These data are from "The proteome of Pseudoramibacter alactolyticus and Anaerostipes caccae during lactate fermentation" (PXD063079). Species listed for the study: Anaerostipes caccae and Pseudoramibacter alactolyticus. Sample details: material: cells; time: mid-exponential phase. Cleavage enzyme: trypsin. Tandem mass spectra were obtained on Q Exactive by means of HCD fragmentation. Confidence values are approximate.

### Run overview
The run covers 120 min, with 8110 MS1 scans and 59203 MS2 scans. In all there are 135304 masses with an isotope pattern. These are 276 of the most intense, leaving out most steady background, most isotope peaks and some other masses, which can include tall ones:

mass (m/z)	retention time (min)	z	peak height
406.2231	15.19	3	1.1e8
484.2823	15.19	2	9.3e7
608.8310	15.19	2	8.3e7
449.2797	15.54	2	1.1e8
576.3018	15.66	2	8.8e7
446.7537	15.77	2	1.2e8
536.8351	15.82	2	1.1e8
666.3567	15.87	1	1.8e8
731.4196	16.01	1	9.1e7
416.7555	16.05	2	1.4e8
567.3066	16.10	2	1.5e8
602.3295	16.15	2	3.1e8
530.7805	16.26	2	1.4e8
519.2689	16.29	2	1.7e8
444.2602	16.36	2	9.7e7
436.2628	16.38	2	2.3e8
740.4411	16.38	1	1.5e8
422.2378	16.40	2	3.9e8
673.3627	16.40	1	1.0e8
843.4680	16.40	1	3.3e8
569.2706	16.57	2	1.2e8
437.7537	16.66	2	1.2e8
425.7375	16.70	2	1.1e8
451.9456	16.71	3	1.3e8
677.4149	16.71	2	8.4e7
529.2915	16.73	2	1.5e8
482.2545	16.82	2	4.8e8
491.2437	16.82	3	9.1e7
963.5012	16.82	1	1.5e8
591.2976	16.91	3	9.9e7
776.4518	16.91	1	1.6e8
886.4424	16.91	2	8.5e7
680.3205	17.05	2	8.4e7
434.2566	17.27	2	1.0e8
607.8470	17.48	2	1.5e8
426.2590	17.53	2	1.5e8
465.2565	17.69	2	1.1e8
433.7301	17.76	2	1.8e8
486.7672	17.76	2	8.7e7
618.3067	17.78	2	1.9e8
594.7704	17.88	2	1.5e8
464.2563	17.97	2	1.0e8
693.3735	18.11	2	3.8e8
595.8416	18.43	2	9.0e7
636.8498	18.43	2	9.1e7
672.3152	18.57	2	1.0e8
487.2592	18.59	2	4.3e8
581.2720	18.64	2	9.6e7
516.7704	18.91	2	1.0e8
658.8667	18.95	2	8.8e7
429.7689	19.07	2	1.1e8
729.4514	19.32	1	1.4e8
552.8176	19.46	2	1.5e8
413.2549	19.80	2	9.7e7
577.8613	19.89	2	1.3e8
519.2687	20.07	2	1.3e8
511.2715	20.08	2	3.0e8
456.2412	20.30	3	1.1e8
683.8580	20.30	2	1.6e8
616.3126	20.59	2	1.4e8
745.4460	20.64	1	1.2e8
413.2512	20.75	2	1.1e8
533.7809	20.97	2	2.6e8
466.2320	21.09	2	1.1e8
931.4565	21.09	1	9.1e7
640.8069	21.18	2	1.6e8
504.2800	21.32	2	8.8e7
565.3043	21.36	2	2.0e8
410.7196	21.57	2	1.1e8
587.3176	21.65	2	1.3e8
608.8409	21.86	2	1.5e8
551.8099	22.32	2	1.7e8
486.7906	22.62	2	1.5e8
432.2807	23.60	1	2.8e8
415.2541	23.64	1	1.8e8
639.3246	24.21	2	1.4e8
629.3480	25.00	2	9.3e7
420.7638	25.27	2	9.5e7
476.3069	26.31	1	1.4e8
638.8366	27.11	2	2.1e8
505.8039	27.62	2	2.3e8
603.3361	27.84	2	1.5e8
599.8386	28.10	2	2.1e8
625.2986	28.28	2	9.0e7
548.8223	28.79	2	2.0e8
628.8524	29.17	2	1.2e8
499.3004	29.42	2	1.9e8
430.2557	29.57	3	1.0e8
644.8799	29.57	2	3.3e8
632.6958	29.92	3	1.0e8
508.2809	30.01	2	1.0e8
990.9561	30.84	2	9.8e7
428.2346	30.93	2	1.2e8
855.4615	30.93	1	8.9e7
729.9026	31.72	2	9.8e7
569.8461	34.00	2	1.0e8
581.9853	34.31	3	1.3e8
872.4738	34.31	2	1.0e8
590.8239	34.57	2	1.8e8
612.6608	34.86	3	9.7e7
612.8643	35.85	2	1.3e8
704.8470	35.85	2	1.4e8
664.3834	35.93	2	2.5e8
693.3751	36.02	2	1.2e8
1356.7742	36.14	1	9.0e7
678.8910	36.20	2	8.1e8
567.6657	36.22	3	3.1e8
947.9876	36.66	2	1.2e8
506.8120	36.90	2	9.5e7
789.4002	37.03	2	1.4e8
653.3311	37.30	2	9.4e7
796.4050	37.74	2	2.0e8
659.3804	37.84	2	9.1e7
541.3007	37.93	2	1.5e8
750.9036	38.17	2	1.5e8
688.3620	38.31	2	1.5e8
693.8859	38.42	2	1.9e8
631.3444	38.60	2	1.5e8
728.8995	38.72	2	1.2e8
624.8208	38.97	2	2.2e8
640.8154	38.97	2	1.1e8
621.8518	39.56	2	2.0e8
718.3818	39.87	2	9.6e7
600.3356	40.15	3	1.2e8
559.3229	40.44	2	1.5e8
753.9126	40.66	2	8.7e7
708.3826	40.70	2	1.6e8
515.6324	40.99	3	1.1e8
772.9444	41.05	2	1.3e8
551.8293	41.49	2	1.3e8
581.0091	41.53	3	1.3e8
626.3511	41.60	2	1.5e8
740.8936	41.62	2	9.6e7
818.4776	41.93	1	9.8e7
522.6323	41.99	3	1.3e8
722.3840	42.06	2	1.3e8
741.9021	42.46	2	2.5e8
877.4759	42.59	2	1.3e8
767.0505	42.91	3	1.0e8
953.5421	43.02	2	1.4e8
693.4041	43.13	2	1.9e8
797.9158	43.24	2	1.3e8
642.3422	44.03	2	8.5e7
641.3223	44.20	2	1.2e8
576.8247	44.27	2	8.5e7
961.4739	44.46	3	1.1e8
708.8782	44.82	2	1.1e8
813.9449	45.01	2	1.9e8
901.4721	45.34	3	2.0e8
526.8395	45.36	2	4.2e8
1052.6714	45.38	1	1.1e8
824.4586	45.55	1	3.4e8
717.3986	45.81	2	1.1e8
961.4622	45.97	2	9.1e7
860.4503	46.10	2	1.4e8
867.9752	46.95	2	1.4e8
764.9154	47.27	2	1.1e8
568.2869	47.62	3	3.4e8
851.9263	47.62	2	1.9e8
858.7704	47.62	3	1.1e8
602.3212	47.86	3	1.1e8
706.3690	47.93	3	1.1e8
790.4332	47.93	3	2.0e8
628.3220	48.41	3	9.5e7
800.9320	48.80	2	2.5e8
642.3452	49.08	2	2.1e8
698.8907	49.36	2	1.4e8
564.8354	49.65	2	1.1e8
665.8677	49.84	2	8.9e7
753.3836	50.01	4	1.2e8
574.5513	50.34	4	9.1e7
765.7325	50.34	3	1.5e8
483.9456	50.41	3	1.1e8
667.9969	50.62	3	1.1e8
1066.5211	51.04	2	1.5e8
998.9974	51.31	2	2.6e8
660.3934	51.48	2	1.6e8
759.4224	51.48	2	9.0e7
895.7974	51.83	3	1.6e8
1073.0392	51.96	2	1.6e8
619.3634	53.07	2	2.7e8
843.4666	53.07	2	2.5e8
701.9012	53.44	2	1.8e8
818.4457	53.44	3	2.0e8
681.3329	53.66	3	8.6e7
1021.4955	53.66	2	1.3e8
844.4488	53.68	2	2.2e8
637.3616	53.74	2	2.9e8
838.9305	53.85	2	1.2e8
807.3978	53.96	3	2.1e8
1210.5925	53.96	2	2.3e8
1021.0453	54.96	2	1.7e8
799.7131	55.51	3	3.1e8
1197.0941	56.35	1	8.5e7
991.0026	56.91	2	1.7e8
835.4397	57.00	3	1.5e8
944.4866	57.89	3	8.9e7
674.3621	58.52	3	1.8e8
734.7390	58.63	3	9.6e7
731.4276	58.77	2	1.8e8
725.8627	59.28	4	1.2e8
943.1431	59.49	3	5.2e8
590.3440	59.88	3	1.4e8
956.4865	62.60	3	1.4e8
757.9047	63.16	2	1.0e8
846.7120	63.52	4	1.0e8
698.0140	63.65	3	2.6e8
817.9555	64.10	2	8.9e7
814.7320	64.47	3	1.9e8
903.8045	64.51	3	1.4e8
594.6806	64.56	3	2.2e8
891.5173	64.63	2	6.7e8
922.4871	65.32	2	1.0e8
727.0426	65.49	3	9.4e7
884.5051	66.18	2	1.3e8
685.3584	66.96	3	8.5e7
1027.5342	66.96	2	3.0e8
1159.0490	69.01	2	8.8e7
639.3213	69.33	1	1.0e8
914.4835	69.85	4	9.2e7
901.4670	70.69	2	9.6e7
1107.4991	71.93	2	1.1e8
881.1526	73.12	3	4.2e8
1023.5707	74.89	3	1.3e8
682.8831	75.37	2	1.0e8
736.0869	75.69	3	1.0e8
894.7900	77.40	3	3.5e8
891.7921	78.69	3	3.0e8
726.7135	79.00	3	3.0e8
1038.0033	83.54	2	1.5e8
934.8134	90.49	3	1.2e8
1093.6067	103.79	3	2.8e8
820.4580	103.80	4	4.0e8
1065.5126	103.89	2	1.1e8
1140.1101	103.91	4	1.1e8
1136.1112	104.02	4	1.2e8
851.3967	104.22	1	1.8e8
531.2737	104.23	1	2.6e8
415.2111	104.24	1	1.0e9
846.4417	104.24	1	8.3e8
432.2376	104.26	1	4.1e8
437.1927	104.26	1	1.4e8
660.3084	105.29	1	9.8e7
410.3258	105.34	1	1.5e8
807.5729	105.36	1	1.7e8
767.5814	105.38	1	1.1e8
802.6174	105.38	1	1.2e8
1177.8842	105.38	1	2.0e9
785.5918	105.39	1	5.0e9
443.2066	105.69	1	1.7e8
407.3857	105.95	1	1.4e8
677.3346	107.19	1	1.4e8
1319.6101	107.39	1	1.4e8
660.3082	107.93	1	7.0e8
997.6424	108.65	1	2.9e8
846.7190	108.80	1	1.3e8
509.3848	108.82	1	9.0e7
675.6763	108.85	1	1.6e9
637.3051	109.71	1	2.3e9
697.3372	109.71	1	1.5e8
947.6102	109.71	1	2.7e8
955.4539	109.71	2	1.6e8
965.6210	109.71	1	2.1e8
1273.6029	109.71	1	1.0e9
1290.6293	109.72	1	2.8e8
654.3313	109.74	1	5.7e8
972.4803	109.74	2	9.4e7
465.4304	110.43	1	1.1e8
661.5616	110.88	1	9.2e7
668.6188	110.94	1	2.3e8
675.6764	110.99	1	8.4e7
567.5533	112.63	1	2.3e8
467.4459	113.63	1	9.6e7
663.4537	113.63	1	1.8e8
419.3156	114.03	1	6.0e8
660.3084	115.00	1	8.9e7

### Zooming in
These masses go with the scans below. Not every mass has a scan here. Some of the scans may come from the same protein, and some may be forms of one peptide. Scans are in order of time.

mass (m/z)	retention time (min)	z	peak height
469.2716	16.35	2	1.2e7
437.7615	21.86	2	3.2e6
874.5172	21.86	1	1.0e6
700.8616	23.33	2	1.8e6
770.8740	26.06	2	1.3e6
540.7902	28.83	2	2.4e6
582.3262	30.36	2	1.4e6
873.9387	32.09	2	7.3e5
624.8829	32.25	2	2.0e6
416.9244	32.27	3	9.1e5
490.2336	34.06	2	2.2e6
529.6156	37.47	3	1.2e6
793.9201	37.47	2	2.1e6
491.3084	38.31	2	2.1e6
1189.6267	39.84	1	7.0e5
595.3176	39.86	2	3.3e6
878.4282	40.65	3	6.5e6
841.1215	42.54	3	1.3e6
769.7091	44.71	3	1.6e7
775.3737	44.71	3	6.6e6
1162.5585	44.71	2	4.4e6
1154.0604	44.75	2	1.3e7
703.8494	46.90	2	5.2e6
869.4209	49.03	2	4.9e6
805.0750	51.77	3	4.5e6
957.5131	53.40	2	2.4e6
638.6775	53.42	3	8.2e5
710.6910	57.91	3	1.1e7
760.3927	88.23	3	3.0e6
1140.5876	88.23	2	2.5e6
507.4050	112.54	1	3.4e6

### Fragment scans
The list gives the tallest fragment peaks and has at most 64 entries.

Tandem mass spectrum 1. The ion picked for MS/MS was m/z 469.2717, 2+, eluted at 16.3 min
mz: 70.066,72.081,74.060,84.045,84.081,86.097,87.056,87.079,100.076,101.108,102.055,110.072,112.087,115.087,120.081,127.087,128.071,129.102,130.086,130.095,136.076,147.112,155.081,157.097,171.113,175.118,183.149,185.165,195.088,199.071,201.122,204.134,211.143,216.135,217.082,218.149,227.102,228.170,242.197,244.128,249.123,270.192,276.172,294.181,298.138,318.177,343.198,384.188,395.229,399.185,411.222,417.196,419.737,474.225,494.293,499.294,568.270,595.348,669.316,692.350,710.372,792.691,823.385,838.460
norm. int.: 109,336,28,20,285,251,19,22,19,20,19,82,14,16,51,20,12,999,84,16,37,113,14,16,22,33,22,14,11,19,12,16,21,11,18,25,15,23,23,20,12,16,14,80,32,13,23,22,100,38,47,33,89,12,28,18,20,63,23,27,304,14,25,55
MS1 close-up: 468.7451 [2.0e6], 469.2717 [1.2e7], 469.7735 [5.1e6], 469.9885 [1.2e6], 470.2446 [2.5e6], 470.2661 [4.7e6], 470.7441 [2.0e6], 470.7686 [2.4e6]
Assigned peaks:
y_1+ +K	147.112
y_2+ +F	294.181
y_3+ +T	395.229
y_4+ +V	494.293
y_5+ +T	595.348
y_6+ +D	710.372
y_7+ +K	838.460
y_7++	419.737
b_2+ +VK	228.170
b_3+ +D	343.198
y_1-H2O+	129.102
y_1-NH3+	130.086
y_2-H2O+	276.172
y_7-NH3++	411.222
b_2-NH3+	211.143
int(DTVT)	417.196
V immonium	72.081
T immonium	74.060
K-NH3 immonium	84.081
K immonium	101.108
F immonium	120.081
Potential peptides: {"VKDTVTFK": "99%"}
Source protein: Small ribosomal subunit protein uS17 (rpsQ, E6MHL7)

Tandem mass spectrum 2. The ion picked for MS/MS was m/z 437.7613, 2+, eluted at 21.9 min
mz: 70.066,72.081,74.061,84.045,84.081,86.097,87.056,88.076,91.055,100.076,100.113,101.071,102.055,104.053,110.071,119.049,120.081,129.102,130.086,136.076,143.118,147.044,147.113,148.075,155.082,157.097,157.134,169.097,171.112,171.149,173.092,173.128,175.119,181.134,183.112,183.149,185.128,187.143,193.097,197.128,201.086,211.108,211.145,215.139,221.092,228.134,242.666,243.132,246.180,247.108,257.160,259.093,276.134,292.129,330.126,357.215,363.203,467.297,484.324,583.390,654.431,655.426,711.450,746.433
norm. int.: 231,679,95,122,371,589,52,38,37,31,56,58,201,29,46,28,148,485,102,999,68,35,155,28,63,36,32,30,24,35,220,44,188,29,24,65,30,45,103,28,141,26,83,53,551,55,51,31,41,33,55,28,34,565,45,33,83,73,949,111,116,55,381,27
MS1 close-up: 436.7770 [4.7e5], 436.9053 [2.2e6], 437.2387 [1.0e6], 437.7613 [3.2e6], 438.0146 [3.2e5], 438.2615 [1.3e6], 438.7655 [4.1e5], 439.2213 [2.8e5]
Assigned peaks:
y_1+ +R	175.119
y_4+ +PIV	484.324
y_4++	242.666
y_5+ +V	583.390
y_6+ +A	654.431
y_7+ +G	711.450
b_2+ +YG	221.092
b_3+ +A	292.129
y_2-NH3+	257.160
y_4-NH3+	467.297
a_2+	193.097
int(AV-CO)	143.118
int(AV)	171.112
int(PI-CO)	183.149
int(VP)	197.128
int(PI)	211.145
int(GAV)	228.134
P immonium	70.066
V immonium	72.081
L/I immonium	86.097
Y immonium	136.076
Potential peptides: {"YGAVPIVR": "98%"}
Source protein: Glycogen synthase (glgA, E6MEA2)

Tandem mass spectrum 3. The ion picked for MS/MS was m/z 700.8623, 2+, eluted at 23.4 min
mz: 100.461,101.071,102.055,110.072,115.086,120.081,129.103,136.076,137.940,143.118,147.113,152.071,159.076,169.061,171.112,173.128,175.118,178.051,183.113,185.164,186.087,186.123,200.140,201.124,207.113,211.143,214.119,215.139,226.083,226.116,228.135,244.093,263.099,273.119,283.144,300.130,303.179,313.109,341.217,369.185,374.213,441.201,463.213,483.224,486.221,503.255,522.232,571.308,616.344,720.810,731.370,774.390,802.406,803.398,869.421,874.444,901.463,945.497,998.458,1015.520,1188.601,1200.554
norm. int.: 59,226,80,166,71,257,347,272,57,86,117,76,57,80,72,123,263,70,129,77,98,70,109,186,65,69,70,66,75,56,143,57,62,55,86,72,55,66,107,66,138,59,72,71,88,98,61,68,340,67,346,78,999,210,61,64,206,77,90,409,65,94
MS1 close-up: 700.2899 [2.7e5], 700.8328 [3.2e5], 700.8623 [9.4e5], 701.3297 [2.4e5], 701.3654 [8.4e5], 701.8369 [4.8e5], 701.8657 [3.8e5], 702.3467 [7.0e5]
Assigned peaks:
y_1+ +R	175.118
y_3+ +GA	303.179
y_4+ +A	374.213
y_5+ +E	503.255
y_6+ +L	616.344
y_7+ +D	731.370
y_8+ +A	802.406
y_9+ +V	901.463
y_10+ +N	1015.520
b_2+ +LS	201.124
b_2-H2O+	183.113
b_5-NH3+	483.224
a_2+	173.128
int(VA-CO)	143.118
int(VA)	171.112
int(GQ)	186.087
int(NV-CO)	186.123
int(NV)	214.119
int(SGQ)	273.119
int(GQN)	300.130
Q immonium	101.071
E immonium	102.055
Potential peptides: {"LSGQNVADLEAGAR": "99%"}
Source protein: Cysteine--tRNA ligase (cysS, E6MDH2)

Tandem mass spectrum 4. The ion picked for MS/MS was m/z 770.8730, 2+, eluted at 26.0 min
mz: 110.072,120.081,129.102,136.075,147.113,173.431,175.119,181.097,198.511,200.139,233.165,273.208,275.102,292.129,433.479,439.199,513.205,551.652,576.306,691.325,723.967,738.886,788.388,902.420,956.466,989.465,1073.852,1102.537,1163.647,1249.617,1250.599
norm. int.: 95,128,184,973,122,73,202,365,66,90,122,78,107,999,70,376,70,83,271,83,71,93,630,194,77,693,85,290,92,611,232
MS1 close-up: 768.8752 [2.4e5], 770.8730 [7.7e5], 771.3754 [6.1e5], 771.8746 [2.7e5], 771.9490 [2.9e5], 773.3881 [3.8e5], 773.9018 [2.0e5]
Assigned peaks:
y_1+ +R	175.119
y_5+	576.306
y_6+ +D	691.325
y_7+ +P	788.388
y_8+ +N	902.420
y_9+ +S	989.465
y_10+ +I	1102.537
y_11+ +F	1249.617
b_2+ +YQ	292.129
b_3+ +F	439.199
b_2-NH3+	275.102
F immonium	120.081
Y immonium	136.075
Potential peptides: {"YQFISNPDSNTVR": "99%"}
Source protein: Bacterial microcompartment domain-containing protein (HMP0721_0315, E6ME82)

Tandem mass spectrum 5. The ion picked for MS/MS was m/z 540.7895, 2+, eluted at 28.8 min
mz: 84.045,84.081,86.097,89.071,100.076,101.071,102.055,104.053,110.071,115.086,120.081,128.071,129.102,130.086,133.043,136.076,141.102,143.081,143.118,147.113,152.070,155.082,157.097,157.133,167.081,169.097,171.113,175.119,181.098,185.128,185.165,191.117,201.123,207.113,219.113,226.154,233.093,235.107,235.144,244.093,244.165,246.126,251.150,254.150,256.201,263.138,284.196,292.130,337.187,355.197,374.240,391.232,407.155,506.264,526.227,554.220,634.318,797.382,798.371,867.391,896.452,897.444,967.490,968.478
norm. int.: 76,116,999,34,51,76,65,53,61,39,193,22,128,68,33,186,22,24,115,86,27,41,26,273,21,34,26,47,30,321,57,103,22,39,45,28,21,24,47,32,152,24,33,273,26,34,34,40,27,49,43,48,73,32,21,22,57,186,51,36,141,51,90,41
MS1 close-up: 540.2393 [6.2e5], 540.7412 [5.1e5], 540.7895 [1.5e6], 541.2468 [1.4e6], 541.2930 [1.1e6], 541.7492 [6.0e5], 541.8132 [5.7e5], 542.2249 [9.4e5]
Assigned peaks:
y_1+ +K	147.113
y_2+ +P	244.165
y_3+ +F	391.232
y_4+ +D	506.264
y_5+ +Q	634.318
y_6+ +Y	797.382
y_7+ +V	896.452
y_8+ +A	967.490
b_2+ +IA	185.128
b_3+ +V	284.196
y_1-H2O+	129.102
y_1-NH3+	130.086
y_2-H2O+	226.154
a_2+	157.133
a_3+	256.201
int(AV-CO)	143.118
int(AV)	171.113
int(VY-CO)	235.144
int(QD)	244.093
int(VY)	263.138
int(YQ)	292.130
int(YQD)	407.155
int(YQDF)	554.220
Q-NH3 immonium	84.045
K-NH3 immonium	84.081
L/I immonium	86.097
Q immonium	101.071
F immonium	120.081
Y immonium	136.076
Potential peptides: {"IAVYQDFPK": "99%"}
Source protein: Adenine phosphoribosyltransferase (apt, E6MEH9)

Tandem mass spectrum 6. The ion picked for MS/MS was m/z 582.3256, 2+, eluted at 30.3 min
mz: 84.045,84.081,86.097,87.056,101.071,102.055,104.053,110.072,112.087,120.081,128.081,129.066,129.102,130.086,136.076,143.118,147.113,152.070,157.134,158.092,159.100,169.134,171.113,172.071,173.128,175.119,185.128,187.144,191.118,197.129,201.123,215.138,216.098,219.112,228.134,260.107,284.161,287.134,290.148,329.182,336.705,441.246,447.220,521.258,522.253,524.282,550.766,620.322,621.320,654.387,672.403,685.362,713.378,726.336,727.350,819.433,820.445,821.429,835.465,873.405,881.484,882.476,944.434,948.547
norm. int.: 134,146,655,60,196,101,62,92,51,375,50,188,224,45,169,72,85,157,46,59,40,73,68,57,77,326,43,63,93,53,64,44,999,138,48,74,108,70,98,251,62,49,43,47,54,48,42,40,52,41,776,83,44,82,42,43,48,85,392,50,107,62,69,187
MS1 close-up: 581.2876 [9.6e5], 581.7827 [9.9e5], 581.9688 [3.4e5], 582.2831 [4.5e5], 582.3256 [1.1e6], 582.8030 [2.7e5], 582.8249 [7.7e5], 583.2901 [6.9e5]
Assigned peaks:
y_1+ +R	175.119
y_6+	672.403
y_6++	336.705
y_7+ +Y	835.465
y_8+ +I	948.547
b_2+ +TN	216.098
b_3+ +I	329.182
y_1-NH3+	158.092
y_6-H2O+	654.387
int(TV-CO)	173.128
int(TV)	201.123
int(NI)	228.134
L/I immonium	86.097
N immonium	87.056
R-NH3 immonium	112.087
Y immonium	136.076
Potential peptides: {"TNIYPTVSLR": "90%"}
Source protein: Bacterial transferase hexapeptide repeat protein (HMP0721_0687, E6MFA4)

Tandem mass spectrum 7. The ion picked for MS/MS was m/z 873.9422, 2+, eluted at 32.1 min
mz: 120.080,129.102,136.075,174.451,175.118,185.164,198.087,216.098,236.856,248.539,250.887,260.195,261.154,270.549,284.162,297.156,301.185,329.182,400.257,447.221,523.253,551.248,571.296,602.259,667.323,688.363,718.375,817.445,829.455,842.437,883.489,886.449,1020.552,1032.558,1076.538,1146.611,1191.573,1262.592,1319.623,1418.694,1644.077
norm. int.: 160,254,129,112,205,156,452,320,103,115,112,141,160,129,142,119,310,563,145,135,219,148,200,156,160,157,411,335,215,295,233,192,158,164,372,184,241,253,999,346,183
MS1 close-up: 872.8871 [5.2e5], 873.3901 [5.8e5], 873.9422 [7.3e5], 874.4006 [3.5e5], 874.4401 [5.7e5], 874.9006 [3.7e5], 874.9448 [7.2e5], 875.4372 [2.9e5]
Assigned peaks:
y_2+ +LK	260.195
y_7+	718.375
y_8+ +V	817.445
y_10+ +C[Carbamidomethyl]V	1076.538
y_11+ +D	1191.573
y_12+ +A	1262.592
y_13+ +G	1319.623
y_14+ +V	1418.694
b_3+ +GSA	216.098
b_4+ +L	329.182
y_1-H2O+	129.102
b_3-H2O+	198.087
a_4+	301.185
Potential peptides: {"GSALVGADC[Carbamidomethyl]VVGNSAELK": "99%"}
Source protein: Bacterial transferase hexapeptide repeat protein (HMP0721_0687, E6MFA4)

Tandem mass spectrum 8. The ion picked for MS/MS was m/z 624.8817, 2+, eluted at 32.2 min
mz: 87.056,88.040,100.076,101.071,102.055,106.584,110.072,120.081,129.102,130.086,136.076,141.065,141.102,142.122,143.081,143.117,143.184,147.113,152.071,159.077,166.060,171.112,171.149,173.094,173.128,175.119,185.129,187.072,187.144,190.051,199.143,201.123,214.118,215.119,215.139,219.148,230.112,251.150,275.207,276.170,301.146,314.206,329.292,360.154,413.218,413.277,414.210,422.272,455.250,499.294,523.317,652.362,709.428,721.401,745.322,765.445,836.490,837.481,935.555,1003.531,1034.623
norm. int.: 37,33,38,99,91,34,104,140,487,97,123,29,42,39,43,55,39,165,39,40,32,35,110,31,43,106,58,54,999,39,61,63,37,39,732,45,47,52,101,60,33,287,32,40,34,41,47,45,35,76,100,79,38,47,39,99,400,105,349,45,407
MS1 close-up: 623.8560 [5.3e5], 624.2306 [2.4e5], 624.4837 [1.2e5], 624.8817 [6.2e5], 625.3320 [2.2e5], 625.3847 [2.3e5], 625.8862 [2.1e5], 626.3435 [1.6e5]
Assigned peaks:
y_1+ +K	147.113
y_2+ +K	275.207
y_3+ +F	422.272
y_4+ +T	523.317
y_5+ +E	652.362
y_6+ +I	765.445
y_7+ +A	836.490
y_8+ +V	935.555
y_9+ +V	1034.623
b_2+ +TI	215.139
b_3+ +V	314.206
b_4+ +V	413.277
y_1-H2O+	129.102
y_1-NH3+	130.086
a_2+	187.144
int(VA-CO)	143.117
int(VA)	171.112
int(VV-CO)	171.149
int(AI)	185.129
int(VV)	199.143
int(FK)	276.170
E immonium	102.055
F immonium	120.081
Potential peptides: {"TIVVAIETFKK": "99%"}
Source protein: Small ribosomal subunit protein uS17 (rpsQ, E6MHL7)

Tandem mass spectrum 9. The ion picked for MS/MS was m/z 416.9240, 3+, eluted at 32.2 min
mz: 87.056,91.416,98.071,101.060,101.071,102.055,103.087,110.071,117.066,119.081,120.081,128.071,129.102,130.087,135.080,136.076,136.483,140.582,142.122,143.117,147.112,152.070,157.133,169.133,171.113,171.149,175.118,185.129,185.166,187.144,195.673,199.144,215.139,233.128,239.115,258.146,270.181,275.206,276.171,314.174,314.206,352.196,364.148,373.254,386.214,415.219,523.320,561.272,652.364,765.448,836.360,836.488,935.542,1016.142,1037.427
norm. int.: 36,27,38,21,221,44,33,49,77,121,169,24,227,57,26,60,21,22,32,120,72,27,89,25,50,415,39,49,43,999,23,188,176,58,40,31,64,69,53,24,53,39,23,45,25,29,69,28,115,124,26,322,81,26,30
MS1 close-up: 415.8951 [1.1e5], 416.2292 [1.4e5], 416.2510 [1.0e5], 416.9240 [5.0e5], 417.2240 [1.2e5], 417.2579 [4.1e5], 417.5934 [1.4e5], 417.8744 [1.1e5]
The same neutral mass as scan 8, in a different charge state and at about the same time. Recurring here: that scan's b_2+, b_3+, y_1+, y_2+, y_4+, y_5+, y_6+ and y_7+.
Assigned peaks:
y_1+ +K	147.112
y_2+ +K	275.206
y_4+ +TF	523.320
y_5+ +E	652.364
y_6+ +I	765.448
y_7+ +A	836.488
b_2+ +TI	215.139
b_3+ +V	314.206
y_1-H2O+	129.102
y_1-NH3+	130.087
a_2+	187.144
int(VA-CO)	143.117
int(AI-CO)	157.133
int(VA)	171.113
int(VV-CO)	171.149
int(AI)	185.129
int(VV)	199.144
int(VVA)	270.181
int(FK)	276.171
int(AIET)	415.219
E immonium	102.055
F immonium	120.081
Potential peptides: {"TIVVAIETFKK": "99%"}
Source protein: Small ribosomal subunit protein uS17 (rpsQ, E6MHL7)

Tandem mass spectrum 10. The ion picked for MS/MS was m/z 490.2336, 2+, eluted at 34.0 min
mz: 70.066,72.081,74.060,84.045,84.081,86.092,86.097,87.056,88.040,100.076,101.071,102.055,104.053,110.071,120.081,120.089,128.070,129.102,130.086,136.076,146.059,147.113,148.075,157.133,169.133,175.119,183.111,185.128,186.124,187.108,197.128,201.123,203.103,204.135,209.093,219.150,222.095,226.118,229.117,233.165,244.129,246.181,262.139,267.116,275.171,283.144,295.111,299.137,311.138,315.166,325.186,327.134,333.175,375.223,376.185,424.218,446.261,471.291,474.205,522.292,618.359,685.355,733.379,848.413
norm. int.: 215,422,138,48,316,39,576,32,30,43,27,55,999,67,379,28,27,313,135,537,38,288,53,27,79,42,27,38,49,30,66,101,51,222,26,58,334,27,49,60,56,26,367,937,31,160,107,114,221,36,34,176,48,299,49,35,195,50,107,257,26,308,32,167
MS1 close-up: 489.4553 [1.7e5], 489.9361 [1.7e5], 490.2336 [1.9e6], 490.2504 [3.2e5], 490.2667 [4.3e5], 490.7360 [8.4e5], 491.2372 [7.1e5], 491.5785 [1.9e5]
Assigned peaks: -
Potential peptides: no peptide assigned

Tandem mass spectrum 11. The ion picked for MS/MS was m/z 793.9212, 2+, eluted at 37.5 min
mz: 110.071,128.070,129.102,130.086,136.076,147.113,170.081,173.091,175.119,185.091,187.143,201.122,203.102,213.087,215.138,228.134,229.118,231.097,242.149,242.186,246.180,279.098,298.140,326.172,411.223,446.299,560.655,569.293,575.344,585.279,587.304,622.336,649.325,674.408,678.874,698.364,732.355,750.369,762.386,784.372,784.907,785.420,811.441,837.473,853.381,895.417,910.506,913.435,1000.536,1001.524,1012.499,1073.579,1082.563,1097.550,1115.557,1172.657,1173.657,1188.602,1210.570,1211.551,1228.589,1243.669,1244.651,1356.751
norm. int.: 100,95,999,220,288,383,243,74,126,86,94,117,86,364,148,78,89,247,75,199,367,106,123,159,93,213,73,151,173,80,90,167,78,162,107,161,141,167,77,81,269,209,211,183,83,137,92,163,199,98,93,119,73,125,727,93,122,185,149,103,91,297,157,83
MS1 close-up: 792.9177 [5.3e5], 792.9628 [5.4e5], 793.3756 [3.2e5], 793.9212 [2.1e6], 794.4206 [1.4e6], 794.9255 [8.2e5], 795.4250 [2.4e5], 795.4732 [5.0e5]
Assigned peaks:
y_1+ +K	147.113
y_2+ +V	246.180
y_4+ +SL	446.299
y_5+ +E	575.344
y_6+ +V	674.408
y_7+ +Y	837.473
y_8+ +Y	1000.536
y_9+ +D	1115.557
y_10+ +K	1243.669
y_10++	622.336
y_11+ +L	1356.751
y_11++	678.874
b_2+ +ET	231.097
b_5+ +LKD	587.304
b_6+ +Y	750.369
b_7+ +Y	913.435
b_8+ +V	1012.499
b_10+ +ES	1228.589
y_1-H2O+	129.102
y_1-NH3+	130.086
y_9-H2O+	1097.550
b_2-H2O+	213.087
b_3-H2O+	326.172
b_5-H2O+	569.293
b_6-H2O+	732.355
b_7-H2O+	895.417
b_10-H2O+	1210.570
b_10-NH3+	1211.551
a_2+	203.102
p-H2O++	784.907
p-NH3++	785.420
int(TL-CO)	187.143
int(SL)	201.122
int(TL)	215.138
int(VE)	229.118
int(LK)	242.186
int(DY)	279.098
Y immonium	136.076
Potential peptides: {"ETLKDYYVESLVK": "99%"}
Source protein: Adenine phosphoribosyltransferase (apt, E6MEH9)

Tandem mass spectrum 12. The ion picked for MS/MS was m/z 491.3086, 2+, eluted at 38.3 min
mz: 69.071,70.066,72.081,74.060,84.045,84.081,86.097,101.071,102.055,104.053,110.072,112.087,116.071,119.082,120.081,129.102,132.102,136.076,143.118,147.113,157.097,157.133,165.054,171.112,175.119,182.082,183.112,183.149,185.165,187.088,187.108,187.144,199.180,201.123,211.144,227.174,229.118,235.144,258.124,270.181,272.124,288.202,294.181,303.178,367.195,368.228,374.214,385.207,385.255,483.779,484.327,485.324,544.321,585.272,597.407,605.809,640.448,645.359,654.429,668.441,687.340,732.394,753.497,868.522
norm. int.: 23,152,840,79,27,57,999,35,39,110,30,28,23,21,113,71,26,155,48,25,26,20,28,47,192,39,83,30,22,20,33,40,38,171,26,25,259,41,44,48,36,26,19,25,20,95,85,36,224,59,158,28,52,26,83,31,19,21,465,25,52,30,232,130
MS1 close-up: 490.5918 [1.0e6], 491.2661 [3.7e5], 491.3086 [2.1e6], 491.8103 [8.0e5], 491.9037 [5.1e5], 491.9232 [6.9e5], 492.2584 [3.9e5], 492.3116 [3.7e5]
Assigned peaks:
y_1+ +R	175.119
y_2+ +I	288.202
y_3+ +P	385.255
y_4+ +V	484.327
y_5+ +L	597.407
y_6+ +G	654.429
y_7+ +V	753.497
y_8+ +D	868.522
b_2+ +LD	229.118
b_4+ +VG	385.207
y_3-NH3+	368.228
b_4-H2O+	367.195
a_2+	201.123
int(VG-CO)	129.102
int(GL-CO)	143.118
int(VG)	157.097
int(GL)	171.112
int(PI-CO)	183.149
int(PI)	211.144
int(VGL)	270.181
int(DVG)	272.124
P immonium	70.066
V immonium	72.081
L/I immonium	86.097
R-NH3 immonium	112.087
Potential peptides: {"LDVGLVPIR": "99%"}
Source protein: Adenine phosphoribosyltransferase (apt, E6MEH9)

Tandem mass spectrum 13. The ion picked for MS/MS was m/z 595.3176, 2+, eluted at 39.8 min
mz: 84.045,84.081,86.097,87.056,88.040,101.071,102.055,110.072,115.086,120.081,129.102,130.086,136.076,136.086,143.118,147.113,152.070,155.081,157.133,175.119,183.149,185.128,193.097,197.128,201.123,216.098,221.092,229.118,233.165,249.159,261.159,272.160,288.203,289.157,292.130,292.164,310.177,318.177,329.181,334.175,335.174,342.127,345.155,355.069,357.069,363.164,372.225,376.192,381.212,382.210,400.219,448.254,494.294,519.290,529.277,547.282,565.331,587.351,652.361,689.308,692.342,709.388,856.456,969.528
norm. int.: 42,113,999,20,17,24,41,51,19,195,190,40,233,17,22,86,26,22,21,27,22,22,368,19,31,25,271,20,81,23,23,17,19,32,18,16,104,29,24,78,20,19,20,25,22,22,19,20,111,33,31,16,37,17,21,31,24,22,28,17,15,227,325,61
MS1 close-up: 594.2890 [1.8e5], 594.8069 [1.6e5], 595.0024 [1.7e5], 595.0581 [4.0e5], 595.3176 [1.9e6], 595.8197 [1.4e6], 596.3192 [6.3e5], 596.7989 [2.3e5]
Assigned peaks:
y_1+ +K	147.113
y_2+ +Y	310.177
y_3+ +A	381.212
y_4+ +L	494.294
y_5+ +A	565.331
y_6+ +S	652.361
y_7+ +G	709.388
y_8+ +F	856.456
y_9+ +I	969.528
b_2+ +GY	221.092
b_3+ +I	334.175
y_1-H2O+	129.102
y_1-NH3+	130.086
y_2-H2O+	292.164
y_6-NH3++	318.177
a_2+	193.097
int(AL-CO)	157.133
int(AL)	185.128
int(GSA)	216.098
int(IF-CO)	233.165
int(IF)	261.159
int(SAL)	272.160
int(FGS)	292.130
int(GSAL)	329.181
int(FGSA)	363.164
K-NH3 immonium	84.081
L/I immonium	86.097
F immonium	120.081
Y immonium	136.076
Potential peptides: {"GYIFGSALAYK": "99%"}
Source protein: Adenine phosphoribosyltransferase (apt, E6MEH9)

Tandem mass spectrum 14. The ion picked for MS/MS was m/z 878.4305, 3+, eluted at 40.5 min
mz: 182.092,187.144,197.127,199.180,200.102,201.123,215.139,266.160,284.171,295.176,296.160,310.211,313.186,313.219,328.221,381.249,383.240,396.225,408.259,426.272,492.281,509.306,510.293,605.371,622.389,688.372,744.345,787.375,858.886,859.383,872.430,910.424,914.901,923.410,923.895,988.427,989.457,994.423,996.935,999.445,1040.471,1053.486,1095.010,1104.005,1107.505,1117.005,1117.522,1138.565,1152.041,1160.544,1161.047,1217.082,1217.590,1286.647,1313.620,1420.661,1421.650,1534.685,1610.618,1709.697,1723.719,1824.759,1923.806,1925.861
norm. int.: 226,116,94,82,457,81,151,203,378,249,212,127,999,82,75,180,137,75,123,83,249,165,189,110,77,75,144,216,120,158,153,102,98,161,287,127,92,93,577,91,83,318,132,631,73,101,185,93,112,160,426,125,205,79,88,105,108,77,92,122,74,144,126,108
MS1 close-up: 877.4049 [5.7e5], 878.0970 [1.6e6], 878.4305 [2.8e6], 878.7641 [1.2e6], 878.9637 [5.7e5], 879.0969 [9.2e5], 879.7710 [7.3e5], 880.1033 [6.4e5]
Assigned peaks:
y_19++	989.457
y_20++ +Q	1053.486
y_21++ +T	1104.005
y_22++ +I	1160.544
y_23++ +I	1217.082
b_3+ +AGA	200.102
b_4+ +I	313.186
b_5+ +I	426.272
y_21-H2O++	1095.010
y_22-NH3++	1152.041
b_3-H2O+	182.092
b_4-H2O+	295.176
b_5-H2O+	408.259
b_6-H2O+	509.306
p-NH3+++	872.430
int(IIT-H2O)	310.211
int(IIT)	328.221
y_22++ isotope	1161.047
y_23++ isotope	1217.590
Potential peptides: {"AGAIITQPGC[Carbamidomethyl]GLC[Carbamidomethyl]C[Carbamidomethyl]GRAGGILTDGEK via the M+1 peak": "60%"}
Source protein: 3-isopropylmalate dehydratase large subunit (leuC, B0MIU0, Anaerostipes caccae), if the peptide is right

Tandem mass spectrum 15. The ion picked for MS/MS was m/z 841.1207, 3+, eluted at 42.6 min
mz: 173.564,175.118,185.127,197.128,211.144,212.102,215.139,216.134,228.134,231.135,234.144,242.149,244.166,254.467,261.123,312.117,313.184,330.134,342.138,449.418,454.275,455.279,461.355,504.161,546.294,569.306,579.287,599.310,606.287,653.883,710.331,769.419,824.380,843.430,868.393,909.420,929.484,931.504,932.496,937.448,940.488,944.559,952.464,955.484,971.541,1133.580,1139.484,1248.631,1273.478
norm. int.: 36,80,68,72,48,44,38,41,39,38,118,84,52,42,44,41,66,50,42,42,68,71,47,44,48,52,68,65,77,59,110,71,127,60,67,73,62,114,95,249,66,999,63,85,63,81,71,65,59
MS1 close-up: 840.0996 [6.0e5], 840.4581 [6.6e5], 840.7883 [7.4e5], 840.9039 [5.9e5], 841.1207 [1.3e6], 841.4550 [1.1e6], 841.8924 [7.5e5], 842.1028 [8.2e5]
Assigned peaks:
y_1+ +R	175.118
y_8+	944.559
y_17++	971.541
b_2+ +AL	185.127
b_3+ +Q	313.184
b_5+ +EH	579.287
b_6+ +M	710.331
b_7+ +N	824.380
b_8+ +L	937.448
b_10+ +PV	1133.580
int(PV)	197.128
int(LP)	211.144
int(IT)	215.139
int(SK)	216.134
int(NL)	228.134
int(LQ)	242.149
Potential peptides: {"ALQEHMNLPVNNSKPIITMITR via the M+1 peak": "90%"}
Source protein: Glycogen synthase (glgA, E6MEA2)

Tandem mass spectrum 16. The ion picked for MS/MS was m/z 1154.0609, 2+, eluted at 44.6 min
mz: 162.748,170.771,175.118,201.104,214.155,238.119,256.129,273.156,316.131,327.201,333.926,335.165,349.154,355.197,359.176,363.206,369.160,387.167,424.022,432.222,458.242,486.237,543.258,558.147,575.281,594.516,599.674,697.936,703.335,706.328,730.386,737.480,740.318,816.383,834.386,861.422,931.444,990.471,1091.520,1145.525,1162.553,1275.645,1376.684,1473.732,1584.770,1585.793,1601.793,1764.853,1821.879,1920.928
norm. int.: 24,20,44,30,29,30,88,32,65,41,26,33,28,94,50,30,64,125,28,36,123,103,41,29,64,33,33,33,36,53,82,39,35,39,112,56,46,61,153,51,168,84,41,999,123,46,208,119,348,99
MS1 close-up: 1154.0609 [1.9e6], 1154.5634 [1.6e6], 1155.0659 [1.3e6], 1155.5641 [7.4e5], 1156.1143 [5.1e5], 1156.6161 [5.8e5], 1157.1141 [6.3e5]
Assigned peaks:
y_1+ +R	175.118
y_3+ +QE	432.222
y_10+	1162.553
y_11+ +L	1275.645
y_12+ +T	1376.684
y_13+ +P	1473.732
y_14+ +Q	1601.793
y_15+ +Y	1764.853
y_16+ +G	1821.879
y_17+ +V	1920.928
b_3+ +MPS	316.131
b_4+ +A	387.167
b_5+ +V	486.237
b_6+ +G	543.258
b_7+ +Y	706.328
b_8+ +Q	834.386
b_9+ +P	931.444
y_14-NH3+	1584.770
b_4-H2O+	369.160
b_8-H2O+	816.383
a_2+	201.104
a_4+	359.176
a_5+	458.242
p-NH3++	1145.525
int(PSA-H2O)	238.119
int(PSA)	256.129
int(PSAV)	355.197
int(PSAVGY)	575.281
Potential peptides: {"MPSAVGYQPTLQTEMGALQER": "99%"}
Source protein: ATP synthase subunit beta (atpD, B0MFM5, Anaerostipes caccae)

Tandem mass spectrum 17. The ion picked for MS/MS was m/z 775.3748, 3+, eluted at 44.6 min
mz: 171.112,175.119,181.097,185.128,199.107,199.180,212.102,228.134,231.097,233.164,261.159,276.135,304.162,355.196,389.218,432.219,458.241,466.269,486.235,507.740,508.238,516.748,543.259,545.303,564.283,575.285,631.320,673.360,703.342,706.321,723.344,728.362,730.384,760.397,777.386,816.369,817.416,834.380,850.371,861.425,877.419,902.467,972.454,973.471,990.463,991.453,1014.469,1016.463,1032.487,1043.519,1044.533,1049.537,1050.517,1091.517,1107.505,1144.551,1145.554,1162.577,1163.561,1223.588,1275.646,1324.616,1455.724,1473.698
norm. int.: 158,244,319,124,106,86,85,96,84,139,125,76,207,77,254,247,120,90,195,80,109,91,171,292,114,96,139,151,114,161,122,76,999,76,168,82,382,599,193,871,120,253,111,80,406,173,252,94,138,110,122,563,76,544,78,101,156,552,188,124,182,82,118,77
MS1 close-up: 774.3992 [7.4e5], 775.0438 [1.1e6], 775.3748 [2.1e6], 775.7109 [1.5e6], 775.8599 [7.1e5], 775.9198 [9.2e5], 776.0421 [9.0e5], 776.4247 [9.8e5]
Assigned peaks:
y_1+ +R	175.119
y_2+ +E	304.162
y_3+ +Q	432.219
y_4+ +L	545.303
y_6+ +GA	673.360
b_5+	486.235
b_6+ +G	543.259
b_7+ +Y	706.321
b_8+ +Q	834.380
b_10+ +PT	1032.487
b_11+ +L	1145.554
b_8-H2O+	816.369
b_10-H2O+	1014.469
a_5+	458.241
int(AVG)	228.134
int(PSAV)	355.196
int(PSAVGY)	575.285
Potential peptides: {"MPSAVGYQPTLQTEM[Oxidation]GALQER via the M+1 peak": "90%"}
Source protein: ATP synthase subunit beta (atpD, B0MFM5, Anaerostipes caccae)

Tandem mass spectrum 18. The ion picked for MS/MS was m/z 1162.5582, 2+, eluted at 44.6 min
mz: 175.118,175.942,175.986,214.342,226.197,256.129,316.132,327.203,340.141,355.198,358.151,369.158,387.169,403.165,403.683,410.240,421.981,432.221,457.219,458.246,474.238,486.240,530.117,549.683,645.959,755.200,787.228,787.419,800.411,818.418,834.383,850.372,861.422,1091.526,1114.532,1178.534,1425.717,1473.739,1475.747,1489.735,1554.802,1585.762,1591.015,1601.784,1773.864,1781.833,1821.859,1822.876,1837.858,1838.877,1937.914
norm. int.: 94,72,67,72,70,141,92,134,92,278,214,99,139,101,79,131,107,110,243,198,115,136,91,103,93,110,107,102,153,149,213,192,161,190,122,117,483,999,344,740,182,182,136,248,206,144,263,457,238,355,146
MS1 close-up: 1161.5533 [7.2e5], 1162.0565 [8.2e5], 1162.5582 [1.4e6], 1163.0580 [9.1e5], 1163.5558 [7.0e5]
Assigned peaks:
y_1+ +R	175.118
y_3+ +QE	432.221
y_10+	1178.534
y_13+ +PTL	1489.735
y_16+ +GYQ	1837.858
b_3+ +MPS	316.132
b_4+ +A	387.169
b_5+ +V	486.240
b_8+ +GYQ	834.383
b_4-H2O+	369.158
a_5+	458.246
int(PSA)	256.129
int(PSAV)	355.198
Potential peptides: {"MPSAVGYQPTLQTEM[Oxidation]GALQER via the M+1 peak": "85%"}
Source protein: ATP synthase subunit beta (atpD, B0MFM5, Anaerostipes caccae)

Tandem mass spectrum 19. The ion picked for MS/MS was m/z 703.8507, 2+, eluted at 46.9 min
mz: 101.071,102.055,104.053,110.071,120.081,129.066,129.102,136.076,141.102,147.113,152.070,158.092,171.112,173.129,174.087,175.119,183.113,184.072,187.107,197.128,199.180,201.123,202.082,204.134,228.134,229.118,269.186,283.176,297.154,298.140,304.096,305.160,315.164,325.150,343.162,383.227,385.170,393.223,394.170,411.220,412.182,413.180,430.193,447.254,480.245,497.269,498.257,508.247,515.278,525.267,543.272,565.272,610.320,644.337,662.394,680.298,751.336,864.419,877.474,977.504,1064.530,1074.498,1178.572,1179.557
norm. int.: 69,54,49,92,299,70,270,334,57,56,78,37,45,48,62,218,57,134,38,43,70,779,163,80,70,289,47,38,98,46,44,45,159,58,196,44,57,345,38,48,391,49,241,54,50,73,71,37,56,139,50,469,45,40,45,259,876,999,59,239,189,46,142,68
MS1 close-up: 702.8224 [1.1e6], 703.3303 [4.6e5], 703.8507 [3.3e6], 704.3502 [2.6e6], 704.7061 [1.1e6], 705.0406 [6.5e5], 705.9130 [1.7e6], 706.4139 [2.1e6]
Assigned peaks:
y_1+ +R	175.119
y_3+ +AF	393.223
y_4+ +D	508.247
y_5+ +G	565.272
y_6+ +D	680.298
y_7+ +A	751.336
y_8+ +I	864.419
y_9+ +L	977.504
y_10+ +S	1064.530
y_11+ +N	1178.572
b_2+ +DI	229.118
b_3+ +N	343.162
b_4+ +S	430.193
b_5+ +L	543.272
y_1-NH3+	158.092
y_2-NH3+	305.160
y_9-H2O++	480.245
b_3-H2O+	325.150
b_4-H2O+	412.182
b_5-H2O+	525.267
a_2+	201.123
a_3+	315.164
a_5+	515.278
int(NS-CO)	174.087
int(NS-H2O)	184.072
int(NS)	202.082
int(IN)	228.134
F immonium	120.081
Potential peptides: {"DINSLIADGDAFR": "99%"}
Source protein: Adenine phosphoribosyltransferase (apt, E6MEH9)

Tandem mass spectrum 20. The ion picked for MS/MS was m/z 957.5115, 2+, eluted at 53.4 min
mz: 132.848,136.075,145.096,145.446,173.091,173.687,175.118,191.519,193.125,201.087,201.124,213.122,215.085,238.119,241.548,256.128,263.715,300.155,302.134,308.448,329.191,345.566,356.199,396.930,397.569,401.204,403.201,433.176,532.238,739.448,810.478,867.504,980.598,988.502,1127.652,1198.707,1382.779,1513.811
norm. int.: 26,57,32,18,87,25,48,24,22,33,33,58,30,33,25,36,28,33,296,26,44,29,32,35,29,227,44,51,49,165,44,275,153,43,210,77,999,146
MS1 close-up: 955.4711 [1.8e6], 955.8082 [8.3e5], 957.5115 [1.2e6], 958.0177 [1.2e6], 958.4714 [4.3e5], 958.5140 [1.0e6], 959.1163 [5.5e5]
Assigned peaks:
y_1+ +R	175.118
y_3+ +GP	329.191
y_7+	739.448
y_8+ +A	810.478
y_9+ +G	867.504
y_10+ +L	980.598
y_11+ +F	1127.652
y_12+ +A	1198.707
y_14+ +PS	1382.779
y_15+ +M	1513.811
b_2+ +TA	173.091
b_3+ +E	302.134
b_4+ +V	401.204
b_5+ +M	532.238
a_2+	145.096
int(AE)	201.087
int(SI)	201.124
int(PSA-H2O)	238.119
int(PSA)	256.128
int(AEV)	300.155
Potential peptides: {"TAEVMPSAFLGAPSIIGPR": "99%"}
Source protein: Bacterial transferase hexapeptide repeat protein (HMP0721_0687, E6MFA4)

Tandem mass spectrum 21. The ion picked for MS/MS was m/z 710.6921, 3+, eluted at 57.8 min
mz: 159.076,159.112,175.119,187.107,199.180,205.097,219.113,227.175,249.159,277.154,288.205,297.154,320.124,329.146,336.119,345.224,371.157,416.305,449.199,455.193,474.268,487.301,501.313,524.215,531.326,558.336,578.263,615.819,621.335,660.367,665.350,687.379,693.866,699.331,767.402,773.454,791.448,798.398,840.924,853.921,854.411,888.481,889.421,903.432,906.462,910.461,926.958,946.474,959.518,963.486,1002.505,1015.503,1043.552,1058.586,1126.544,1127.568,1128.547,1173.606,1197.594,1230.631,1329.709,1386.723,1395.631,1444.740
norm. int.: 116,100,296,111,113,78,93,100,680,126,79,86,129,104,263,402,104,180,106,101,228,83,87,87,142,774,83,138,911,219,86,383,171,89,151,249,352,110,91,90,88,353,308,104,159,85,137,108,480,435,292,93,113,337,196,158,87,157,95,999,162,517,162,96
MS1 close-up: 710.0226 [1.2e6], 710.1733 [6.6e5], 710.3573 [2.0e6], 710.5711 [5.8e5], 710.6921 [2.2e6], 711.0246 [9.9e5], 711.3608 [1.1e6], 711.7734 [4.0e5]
Assigned peaks: -
Potential peptides: no confident match

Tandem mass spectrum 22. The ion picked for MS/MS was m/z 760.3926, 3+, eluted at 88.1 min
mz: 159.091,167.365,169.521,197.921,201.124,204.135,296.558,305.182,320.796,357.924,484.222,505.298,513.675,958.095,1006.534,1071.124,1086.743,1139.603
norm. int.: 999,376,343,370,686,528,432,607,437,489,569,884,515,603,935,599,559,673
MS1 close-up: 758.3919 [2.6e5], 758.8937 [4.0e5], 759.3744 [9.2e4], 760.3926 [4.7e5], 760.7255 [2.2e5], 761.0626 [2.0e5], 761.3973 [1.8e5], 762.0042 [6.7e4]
Assigned peaks:
y_2+ +GK	204.135
y_3+ +T	305.182
y_5+ +VT	505.298
y_9+	1006.534
int(PWEA)	484.222
W immonium	159.091
Potential peptides: {"LTYPWEALADLSDWIVTTGK": "60%"}
Source protein: Bacterial transferase hexapeptide repeat protein (HMP0721_0687, E6MFA4), if the peptide is right

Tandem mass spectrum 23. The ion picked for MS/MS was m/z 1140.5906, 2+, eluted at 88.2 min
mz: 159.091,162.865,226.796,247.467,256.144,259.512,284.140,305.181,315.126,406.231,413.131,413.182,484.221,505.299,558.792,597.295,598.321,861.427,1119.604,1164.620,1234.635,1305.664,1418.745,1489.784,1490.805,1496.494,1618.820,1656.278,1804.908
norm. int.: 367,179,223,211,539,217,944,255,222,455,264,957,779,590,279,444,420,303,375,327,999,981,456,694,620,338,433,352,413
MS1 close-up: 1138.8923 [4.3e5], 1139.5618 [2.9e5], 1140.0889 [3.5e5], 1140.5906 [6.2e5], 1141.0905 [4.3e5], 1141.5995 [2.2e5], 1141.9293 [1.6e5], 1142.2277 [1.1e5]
Assigned peaks:
y_3+ +TGK	305.181
y_4+ +T	406.231
y_5+ +V	505.299
y_10+	1119.604
y_11+ +D	1234.635
y_12+ +A	1305.664
y_13+ +L	1418.745
y_14+ +A	1489.784
y_15+ +E	1618.820
y_16+ +W	1804.908
b_7+	861.427
int(PW-CO)	256.144
int(PW)	284.140
int(PWE)	413.182
int(PWEA)	484.221
W immonium	159.091
Potential peptides: {"LTYPWEALADLSDWIVTTGK via the M+1 peak": "98%"}
Source protein: Bacterial transferase hexapeptide repeat protein (HMP0721_0687, E6MFA4)

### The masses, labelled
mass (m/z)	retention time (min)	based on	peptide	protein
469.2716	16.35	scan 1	VKDTVTFK	rpsQ
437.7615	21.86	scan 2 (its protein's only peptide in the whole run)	YGAVPIVR	glgA (rests on one peptide)
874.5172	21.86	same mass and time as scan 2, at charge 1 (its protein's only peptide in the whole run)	YGAVPIVR	glgA (rests on one peptide)
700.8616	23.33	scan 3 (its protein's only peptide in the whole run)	LSGQNVADLEAGAR	cysS (rests on one peptide)
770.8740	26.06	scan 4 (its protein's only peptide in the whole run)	YQFISNPDSNTVR	Bacterial microcompartment domain-containing protein (E6ME82) (rests on one peptide)
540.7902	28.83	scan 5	IAVYQDFPK	apt
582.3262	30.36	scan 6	TNIYPTVSLR	Bacterial transferase hexapeptide repeat protein (E6MFA4)
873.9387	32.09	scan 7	GSALVGADC[Carbamidomethyl]VVGNSAELK	Bacterial transferase hexapeptide repeat protein (E6MFA4)
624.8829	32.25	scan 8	TIVVAIETFKK	rpsQ
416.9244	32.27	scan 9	TIVVAIETFKK	rpsQ
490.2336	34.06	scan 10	unknown	-
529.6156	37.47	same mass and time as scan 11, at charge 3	ETLKDYYVESLVK	apt
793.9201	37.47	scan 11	ETLKDYYVESLVK	apt
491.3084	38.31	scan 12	LDVGLVPIR	apt
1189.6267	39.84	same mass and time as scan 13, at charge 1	GYIFGSALAYK	apt
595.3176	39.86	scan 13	GYIFGSALAYK	apt
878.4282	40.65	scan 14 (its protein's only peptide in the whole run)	AGAIITQPGC[Carbamidomethyl]GLC[Carbamidomethyl]C[Carbamidomethyl]GRAGGILTDGEK via the M+1 peak (uncertain)	leuC, if the peptide is right (rests on one peptide)
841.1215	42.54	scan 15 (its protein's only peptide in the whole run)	ALQEHMNLPVNNSKPIITMITR via the M+1 peak	glgA (rests on one peptide)
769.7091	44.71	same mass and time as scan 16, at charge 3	MPSAVGYQPTLQTEMGALQER	atpD
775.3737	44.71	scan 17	MPSAVGYQPTLQTEM[Oxidation]GALQER via the M+1 peak	atpD
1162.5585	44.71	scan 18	MPSAVGYQPTLQTEM[Oxidation]GALQER via the M+1 peak	atpD
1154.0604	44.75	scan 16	MPSAVGYQPTLQTEMGALQER	atpD
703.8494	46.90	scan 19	DINSLIADGDAFR	apt
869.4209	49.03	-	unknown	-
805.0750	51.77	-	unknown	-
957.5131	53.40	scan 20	TAEVMPSAFLGAPSIIGPR	Bacterial transferase hexapeptide repeat protein (E6MFA4)
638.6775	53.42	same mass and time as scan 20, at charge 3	TAEVMPSAFLGAPSIIGPR	Bacterial transferase hexapeptide repeat protein (E6MFA4)
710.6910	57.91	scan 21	unknown	-
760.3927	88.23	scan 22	LTYPWEALADLSDWIVTTGK (uncertain)	Bacterial transferase hexapeptide repeat protein (E6MFA4), if the peptide is right
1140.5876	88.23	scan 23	LTYPWEALADLSDWIVTTGK via the M+1 peak	Bacterial transferase hexapeptide repeat protein (E6MFA4)
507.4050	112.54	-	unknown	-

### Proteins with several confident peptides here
- Scans 1, 8 and 9: 2 peptides of Small ribosomal subunit protein uS17 (rpsQ, E6MHL7). These scans cover residues 21-31 and 39-46 of its 84 residues.
- Scans 2 and 15: 2 peptides of Glycogen synthase (glgA, E6MEA2). These scans cover residues 280-301 and 390-397 of its 479 residues.
- Scans 5, 11, 12, 13 and 19: 5 peptides of Adenine phosphoribosyltransferase (apt, E6MEH9). These scans cover residues 7-15, 22-34, 59-78 and 157-169 of its 172 residues.
- Scans 6, 7, 20 and 23: 4 peptides of Bacterial transferase hexapeptide repeat protein (HMP0721_0687, E6MFA4). These scans cover residues 22-41, 60-78, 89-106 and 191-200 of its 219 residues. Scan 22 may belong here too.